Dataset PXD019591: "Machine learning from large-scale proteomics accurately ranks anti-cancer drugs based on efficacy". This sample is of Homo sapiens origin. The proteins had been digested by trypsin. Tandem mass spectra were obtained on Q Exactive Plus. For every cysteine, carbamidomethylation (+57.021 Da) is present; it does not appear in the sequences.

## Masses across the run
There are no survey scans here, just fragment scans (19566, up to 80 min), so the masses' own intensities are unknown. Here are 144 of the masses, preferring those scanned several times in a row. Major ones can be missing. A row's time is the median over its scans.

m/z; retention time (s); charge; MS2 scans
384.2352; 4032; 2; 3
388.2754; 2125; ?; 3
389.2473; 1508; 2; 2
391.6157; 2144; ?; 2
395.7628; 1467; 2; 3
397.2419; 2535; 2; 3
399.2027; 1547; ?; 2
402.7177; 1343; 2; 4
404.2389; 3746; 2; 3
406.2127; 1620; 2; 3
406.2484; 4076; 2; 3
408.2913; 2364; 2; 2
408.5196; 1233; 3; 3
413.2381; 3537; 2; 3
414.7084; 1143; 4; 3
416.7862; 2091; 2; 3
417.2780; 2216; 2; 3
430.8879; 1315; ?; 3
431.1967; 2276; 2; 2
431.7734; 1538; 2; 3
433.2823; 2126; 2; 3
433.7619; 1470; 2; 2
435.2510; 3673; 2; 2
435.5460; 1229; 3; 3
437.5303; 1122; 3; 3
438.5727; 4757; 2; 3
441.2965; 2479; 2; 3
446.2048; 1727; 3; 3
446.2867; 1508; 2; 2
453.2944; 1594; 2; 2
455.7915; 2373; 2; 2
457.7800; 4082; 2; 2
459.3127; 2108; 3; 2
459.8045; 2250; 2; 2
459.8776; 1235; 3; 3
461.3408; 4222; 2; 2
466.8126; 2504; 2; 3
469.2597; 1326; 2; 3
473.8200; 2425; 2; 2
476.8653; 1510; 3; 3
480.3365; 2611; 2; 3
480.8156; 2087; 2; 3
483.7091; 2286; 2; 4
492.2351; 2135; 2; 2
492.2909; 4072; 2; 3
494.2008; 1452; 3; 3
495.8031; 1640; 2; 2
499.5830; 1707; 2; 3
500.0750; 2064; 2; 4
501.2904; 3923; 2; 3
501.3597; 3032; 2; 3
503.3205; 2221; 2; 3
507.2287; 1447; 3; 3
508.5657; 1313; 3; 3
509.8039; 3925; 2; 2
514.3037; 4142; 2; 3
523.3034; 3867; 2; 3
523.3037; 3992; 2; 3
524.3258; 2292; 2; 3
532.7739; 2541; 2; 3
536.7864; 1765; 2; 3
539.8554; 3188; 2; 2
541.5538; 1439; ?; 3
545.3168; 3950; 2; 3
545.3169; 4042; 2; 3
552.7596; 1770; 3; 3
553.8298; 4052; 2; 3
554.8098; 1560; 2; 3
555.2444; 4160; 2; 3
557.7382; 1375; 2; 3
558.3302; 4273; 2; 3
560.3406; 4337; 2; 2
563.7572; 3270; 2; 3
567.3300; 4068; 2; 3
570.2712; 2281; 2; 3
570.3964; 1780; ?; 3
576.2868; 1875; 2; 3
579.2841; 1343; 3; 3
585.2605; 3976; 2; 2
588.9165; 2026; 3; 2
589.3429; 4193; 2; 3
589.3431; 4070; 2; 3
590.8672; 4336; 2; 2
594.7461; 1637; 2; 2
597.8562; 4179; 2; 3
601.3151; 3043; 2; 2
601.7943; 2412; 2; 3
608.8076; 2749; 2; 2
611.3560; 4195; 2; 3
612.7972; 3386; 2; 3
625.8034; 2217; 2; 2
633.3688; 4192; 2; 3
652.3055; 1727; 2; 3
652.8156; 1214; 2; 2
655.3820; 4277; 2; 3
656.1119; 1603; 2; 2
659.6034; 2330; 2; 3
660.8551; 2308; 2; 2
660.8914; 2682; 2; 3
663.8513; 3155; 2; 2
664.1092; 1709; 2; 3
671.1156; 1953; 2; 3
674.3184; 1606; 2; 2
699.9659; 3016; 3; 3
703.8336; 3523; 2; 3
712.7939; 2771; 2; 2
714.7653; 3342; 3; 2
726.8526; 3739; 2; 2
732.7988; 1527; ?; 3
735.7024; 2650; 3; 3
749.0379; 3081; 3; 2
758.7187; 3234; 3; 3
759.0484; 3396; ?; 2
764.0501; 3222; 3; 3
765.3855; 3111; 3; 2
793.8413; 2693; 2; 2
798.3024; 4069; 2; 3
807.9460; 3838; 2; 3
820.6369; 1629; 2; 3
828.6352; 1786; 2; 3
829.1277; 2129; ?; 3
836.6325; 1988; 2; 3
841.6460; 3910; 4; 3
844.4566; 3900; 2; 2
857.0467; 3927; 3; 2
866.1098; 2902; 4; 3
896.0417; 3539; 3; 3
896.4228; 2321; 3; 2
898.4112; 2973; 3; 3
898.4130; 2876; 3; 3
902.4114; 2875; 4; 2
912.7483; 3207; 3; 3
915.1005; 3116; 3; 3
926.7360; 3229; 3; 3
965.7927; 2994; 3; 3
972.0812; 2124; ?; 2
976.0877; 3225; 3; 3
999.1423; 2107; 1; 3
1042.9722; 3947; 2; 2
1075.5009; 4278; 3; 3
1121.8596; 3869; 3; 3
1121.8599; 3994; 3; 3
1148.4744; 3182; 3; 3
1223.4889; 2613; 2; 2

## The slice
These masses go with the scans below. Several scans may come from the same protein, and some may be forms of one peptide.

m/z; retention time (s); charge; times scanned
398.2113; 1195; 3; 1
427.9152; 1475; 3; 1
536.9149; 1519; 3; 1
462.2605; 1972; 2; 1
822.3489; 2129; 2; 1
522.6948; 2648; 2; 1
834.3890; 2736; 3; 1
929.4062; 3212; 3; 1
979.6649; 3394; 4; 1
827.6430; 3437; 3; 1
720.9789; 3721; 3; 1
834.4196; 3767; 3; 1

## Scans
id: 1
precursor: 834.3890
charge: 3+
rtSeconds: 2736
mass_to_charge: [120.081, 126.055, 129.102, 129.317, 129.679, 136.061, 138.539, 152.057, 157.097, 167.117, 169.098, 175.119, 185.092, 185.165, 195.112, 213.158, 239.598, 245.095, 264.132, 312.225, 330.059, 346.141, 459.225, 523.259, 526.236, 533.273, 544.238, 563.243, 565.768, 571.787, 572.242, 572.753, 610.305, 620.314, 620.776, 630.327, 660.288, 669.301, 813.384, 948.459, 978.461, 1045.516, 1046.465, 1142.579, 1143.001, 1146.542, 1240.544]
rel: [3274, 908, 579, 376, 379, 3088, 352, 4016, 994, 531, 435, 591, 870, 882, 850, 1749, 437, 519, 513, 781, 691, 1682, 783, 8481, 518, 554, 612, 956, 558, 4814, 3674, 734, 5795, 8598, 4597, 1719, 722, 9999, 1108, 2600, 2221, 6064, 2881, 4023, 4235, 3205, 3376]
Fragment ions: 175.119 -> y1, 610.305 -> y5, 1240.544 -> y11, 620.776 -> y11++, 669.301 -> y12++, 459.225 -> b4, 978.461 -> b9, 948.459 -> y9-H3PO4, 1045.516 -> y10-H3PO4, 523.259 -> y10-H3PO4++, 563.243 -> y10-H2O++, 571.787 -> y11-H3PO4++, 620.314 -> y12-H3PO4++, 813.384 -> b8-H2O, 1146.542 -> b11-H2O, 157.097 -> SP-CO internal, 167.117 -> PP-CO internal, 185.092 -> SP internal, 195.112 -> PP internal, 245.095 -> PM[+15.9949] internal, 346.141 -> PM[+15.9949]T internal, 120.081 -> F immonium
Possible identities: {"IPM[+15.9949]TPTSSFVSPPPPTAS[+79.9663]PHSNR": 0.80, "IPM[+15.9949]TPTSSFVSPPPPT[+79.9663]ASPHSNR": 0.05}
Localization is not certain.

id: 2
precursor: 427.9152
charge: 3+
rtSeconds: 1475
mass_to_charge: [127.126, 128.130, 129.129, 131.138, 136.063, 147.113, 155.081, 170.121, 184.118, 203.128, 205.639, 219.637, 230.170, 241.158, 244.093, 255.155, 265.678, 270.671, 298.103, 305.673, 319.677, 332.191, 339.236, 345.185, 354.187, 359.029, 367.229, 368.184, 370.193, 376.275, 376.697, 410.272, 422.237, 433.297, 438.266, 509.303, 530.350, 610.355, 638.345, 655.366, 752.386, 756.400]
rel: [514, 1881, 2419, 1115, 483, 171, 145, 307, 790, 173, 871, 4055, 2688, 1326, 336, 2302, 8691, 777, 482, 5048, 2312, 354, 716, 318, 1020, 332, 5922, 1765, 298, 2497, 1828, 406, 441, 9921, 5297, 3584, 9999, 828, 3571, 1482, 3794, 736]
Fragment ions: none
Possible identities: no reliable match

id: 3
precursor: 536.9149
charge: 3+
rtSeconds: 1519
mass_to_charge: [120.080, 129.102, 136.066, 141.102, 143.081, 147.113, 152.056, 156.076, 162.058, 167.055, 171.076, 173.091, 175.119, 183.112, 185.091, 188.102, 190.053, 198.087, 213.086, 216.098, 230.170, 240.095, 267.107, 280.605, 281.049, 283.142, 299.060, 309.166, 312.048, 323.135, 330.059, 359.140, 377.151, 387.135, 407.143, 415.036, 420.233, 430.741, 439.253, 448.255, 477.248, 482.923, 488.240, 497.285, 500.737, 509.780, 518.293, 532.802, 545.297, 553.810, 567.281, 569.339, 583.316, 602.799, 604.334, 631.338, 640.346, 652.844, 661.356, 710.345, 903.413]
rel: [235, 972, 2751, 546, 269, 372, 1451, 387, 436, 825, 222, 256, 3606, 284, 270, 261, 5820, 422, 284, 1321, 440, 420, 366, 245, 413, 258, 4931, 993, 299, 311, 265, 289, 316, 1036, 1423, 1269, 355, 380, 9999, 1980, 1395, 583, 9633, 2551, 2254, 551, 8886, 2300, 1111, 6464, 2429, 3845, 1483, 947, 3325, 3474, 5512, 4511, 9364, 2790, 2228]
Fragment ions: 175.119 -> y1, 567.281 -> y9++, 602.799 -> y10++, 710.345 -> y12++, 190.053 -> b1, 518.293 -> y9-H3PO4++, 553.810 -> y10-H3PO4++, 604.334 -> y11-H3PO4++, 661.356 -> y12-H3PO4++, 240.095 -> b2-CH4SO, 387.135 -> b3-H2O, 162.058 -> a1, 377.151 -> a3
Possible identities: {"[+42.0106]-M[+15.9949]NTAPSRPS[+79.9663]PTRR": 0.40, "[+42.0106]-M[+15.9949]NTAPSRPSPT[+79.9663]RR": 0.35, "[+42.0106]-M[+15.9949]NTAPS[+79.9663]RPSPTRR": 0.15}
Localization is not certain.

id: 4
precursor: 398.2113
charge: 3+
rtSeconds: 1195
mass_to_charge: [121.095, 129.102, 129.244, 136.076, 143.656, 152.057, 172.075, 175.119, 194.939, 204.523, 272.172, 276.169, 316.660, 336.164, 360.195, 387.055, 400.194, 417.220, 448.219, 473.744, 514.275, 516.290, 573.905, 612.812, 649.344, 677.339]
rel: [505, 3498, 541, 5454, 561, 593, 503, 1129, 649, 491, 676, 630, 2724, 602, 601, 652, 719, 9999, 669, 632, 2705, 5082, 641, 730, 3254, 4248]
Fragment ions: 175.119 -> y1, 360.195 -> y3, 516.290 -> y4, 677.339 -> b6, 417.220 -> b7++
Possible identities: {"S[+79.9663]IVPISRGQR": 0.60}

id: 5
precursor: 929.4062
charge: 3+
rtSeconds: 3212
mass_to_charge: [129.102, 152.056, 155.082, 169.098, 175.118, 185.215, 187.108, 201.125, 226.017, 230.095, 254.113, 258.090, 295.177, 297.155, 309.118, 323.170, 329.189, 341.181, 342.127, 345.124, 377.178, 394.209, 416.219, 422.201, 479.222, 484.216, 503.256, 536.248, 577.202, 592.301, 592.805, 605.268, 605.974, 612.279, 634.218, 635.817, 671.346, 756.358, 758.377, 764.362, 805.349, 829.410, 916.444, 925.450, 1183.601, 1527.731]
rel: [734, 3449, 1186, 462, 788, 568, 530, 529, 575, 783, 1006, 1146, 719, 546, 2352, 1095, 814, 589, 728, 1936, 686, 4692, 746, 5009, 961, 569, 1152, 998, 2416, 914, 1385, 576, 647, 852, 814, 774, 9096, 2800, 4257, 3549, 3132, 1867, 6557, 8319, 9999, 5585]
Fragment ions: 175.118 -> y1, 329.189 -> y3, 416.219 -> y4, 503.256 -> y5, 671.346 -> y7, 758.377 -> y8, 829.410 -> y9, 916.444 -> y10, 1183.601 -> y13, 592.301 -> y13++, 635.817 -> y14++, 1527.731 -> y16, 764.362 -> y16++, 925.450 -> y20++, 577.202 -> b5, 634.218 -> b6, 309.118 -> b3-H3PO4, 422.201 -> b4-H3PO4, 479.222 -> b5-H3PO4, 536.248 -> b6-H3PO4, 155.082 -> PG internal, 169.098 -> PA internal, 230.095 -> PC-CO internal, 258.090 -> PC internal, 323.170 -> PGPA internal, 345.124 -> PCS internal, 612.279 -> PCSPGL internal
Possible identities: {"[-17.0265]-QQS[+79.9663]LGGSESPGPAPCSPGLSASPASSPGR": 0.85, "[-17.0265]-QQSLGGSES[+79.9663]PGPAPCSPGLSASPASSPGR": 0.10}
Localization is not certain.

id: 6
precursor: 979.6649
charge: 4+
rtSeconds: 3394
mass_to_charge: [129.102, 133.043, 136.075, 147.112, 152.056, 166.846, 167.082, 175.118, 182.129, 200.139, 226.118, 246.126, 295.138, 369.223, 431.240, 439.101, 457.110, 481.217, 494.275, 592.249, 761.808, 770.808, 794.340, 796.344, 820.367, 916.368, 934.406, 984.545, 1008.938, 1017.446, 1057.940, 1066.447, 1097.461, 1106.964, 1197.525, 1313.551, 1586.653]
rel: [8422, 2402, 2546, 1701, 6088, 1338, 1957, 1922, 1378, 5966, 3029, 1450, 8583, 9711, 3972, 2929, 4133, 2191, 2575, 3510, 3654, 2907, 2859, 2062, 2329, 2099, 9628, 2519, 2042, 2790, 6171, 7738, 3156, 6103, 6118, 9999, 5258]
Fragment ions: none
Possible identities: unknown

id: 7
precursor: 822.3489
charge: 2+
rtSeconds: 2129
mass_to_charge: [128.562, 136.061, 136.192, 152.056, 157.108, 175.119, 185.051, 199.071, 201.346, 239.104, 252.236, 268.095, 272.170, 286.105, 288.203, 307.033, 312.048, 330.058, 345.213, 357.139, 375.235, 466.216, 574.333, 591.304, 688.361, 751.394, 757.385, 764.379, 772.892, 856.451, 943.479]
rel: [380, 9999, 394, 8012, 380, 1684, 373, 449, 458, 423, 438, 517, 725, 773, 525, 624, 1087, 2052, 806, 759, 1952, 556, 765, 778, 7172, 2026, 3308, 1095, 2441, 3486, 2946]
Fragment ions: 175.119 -> y1, 288.203 -> y2, 375.235 -> y3, 591.304 -> y5, 688.361 -> y6, 157.108 -> y1-H2O, 757.385 -> y7-H3PO4, 856.451 -> y8-H3PO4, 943.479 -> y9-H3PO4, 199.071 -> b2-H2O, 286.105 -> b3-H2O, 357.139 -> b4-H2O
Possible identities: {"ESSANNSVS[+79.9663]PSESLR": 0.99}

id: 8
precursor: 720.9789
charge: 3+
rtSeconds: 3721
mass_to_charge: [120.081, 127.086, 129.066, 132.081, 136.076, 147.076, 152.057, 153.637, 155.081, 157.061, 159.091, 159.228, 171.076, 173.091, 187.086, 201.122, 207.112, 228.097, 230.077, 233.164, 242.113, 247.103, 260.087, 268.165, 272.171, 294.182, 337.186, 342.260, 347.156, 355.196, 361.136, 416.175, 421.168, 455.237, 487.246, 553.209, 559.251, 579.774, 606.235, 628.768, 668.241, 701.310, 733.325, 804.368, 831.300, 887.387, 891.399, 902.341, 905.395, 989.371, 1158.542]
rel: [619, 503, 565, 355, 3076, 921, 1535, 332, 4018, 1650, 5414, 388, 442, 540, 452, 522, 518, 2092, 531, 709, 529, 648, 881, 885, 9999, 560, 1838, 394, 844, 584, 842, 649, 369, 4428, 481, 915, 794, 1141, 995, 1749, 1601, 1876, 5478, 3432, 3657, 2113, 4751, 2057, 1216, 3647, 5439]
Fragment ions: 272.171 -> y2, 553.209 -> y4, 668.241 -> y5, 831.300 -> y6, 902.341 -> y7, 989.371 -> y8, 628.768 -> y11++, 347.156 -> b4, 606.235 -> b7, 905.395 -> b9, 455.237 -> y4-H3PO4, 733.325 -> y6-H3PO4, 804.368 -> y7-H3PO4, 891.399 -> y8-H3PO4, 1158.542 -> y11-H3PO4, 579.774 -> y11-H3PO4++, 157.061 -> b2-H2O, 228.097 -> b3-H2O, 416.175 -> b5-H2O, 701.310 -> b8-H2O, 887.387 -> b9-H2O, 147.076 -> a2, 127.086 -> PG-CO internal, 155.081 -> PG internal, 173.091 -> AT internal, 201.122 -> LS internal, 230.077 -> DN internal, 260.087 -> SGD internal, 268.165 -> PGL internal, 355.196 -> PGLS internal, 361.136 -> TSGD internal, 136.076 -> Y immonium, 159.091 -> W immonium
Possible identities: {"SSATSGDIWPGLSAYDNS[+79.9663]PR": 0.90}

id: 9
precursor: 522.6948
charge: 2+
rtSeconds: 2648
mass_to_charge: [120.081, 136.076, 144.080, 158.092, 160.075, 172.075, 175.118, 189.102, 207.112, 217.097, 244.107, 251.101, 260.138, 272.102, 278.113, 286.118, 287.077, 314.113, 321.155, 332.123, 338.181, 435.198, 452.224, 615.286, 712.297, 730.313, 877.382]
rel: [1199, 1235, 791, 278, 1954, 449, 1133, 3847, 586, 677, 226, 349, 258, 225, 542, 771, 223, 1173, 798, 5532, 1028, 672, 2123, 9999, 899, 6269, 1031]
Fragment ions: 175.118 -> y1, 338.181 -> y2, 452.224 -> y3, 615.286 -> y4, 730.313 -> y5, 877.382 -> y6, 158.092 -> y1-NH3, 321.155 -> y2-NH3, 435.198 -> y3-NH3, 712.297 -> y5-H2O, 217.097 -> b2-H3PO4, 332.123 -> b3-H3PO4, 287.077 -> a2, 278.113 -> YN internal, 120.081 -> F immonium, 136.076 -> Y immonium
Possible identities: {"S[+79.9663]FDYNYR": 0.99}

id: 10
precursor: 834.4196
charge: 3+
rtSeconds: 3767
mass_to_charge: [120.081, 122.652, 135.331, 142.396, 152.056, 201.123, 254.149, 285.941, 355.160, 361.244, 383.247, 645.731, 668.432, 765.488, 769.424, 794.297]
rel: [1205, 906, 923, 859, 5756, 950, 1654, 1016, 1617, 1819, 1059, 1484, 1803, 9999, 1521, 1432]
Fragment ions: 361.244 -> y3, 668.432 -> y6, 765.488 -> y7, 383.247 -> y7++, 254.149 -> b3-H2O, 201.123 -> SL internal, 355.160 -> PEQ internal
Possible identities: {"ASLVALPEQTASEEET[+79.9663]PPPLLTK": 0.20, "ASLVALPEQTAS[+79.9663]EEETPPPLLTK": 0.15, "AS[+79.9663]LVALPEQTASEEETPPPLLTK": 0.15, "ASLVALPEQT[+79.9663]ASEEETPPPLLTK": 0.05}
Localization is not certain.

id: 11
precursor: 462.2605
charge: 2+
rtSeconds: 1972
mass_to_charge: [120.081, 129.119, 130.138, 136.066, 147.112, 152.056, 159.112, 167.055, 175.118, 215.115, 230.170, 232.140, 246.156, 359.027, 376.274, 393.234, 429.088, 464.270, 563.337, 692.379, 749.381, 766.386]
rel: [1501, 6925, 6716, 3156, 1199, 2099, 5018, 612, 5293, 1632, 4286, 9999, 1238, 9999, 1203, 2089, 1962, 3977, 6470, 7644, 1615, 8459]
Fragment ions: none
Possible identities: unassigned

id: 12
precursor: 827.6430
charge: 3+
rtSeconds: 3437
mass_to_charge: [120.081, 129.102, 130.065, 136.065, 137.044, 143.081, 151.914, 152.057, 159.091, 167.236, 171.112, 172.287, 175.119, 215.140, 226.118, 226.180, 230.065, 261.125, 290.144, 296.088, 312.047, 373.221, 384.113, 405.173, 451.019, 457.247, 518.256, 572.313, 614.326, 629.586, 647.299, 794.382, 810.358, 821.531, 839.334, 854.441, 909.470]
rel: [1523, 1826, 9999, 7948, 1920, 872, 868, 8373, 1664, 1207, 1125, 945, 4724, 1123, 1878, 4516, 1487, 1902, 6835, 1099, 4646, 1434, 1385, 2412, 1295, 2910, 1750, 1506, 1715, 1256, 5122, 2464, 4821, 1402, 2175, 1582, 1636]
Fragment ions: 175.119 -> y1, 290.144 -> y2, 405.173 -> y3, 518.256 -> y4, 647.299 -> y5, 810.358 -> y6, 226.118 -> b2-NH3, 120.081 -> F immonium, 159.091 -> W immonium
Possible identities: {"KNTFTAWS[+79.9663]DEES[+79.9663]DYEIDDR": 0.40, "KNTFT[+79.9663]AWSDEES[+79.9663]DYEIDDR": 0.20, "KNT[+79.9663]FTAWSDEES[+79.9663]DYEIDDR": 0.15, "KNTFT[+79.9663]AWS[+79.9663]DEESDYEIDDR": 0.05}
Localization is not certain.

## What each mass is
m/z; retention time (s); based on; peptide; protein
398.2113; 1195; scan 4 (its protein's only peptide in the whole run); S[+79.9663]IVPISRGQR (uncertain); RP2, if the peptide is right (rests on one peptide)
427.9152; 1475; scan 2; not assigned; -
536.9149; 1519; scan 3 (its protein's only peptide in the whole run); [+42.0106]-M[+15.9949]NTAPSRPS[+79.9663]PTRR (site uncertain); NCOA5 (rests on one peptide)
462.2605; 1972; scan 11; not assigned; -
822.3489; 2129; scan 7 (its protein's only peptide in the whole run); ESSANNSVS[+79.9663]PSESLR; TLE3 (rests on one peptide)
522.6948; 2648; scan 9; S[+79.9663]FDYNYR; SRSF10
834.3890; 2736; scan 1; IPM[+15.9949]TPTSSFVSPPPPTAS[+79.9663]PHSNR (site uncertain); IRF2BP2
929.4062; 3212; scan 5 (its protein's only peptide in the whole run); [-17.0265]-QQS[+79.9663]LGGSESPGPAPCSPGLSASPASSPGR (site uncertain); FHIP1B (rests on one peptide)
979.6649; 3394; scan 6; not assigned; -
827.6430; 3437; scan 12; KNTFTAWS[+79.9663]DEES[+79.9663]DYEIDDR (only a guess); LARP1, if the peptide is right
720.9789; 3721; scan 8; SSATSGDIWPGLSAYDNS[+79.9663]PR; BCLAF1
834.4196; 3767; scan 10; ASLVALPEQTASEEET[+79.9663]PPPLLTK (only a guess); ACIN1, if the peptide is right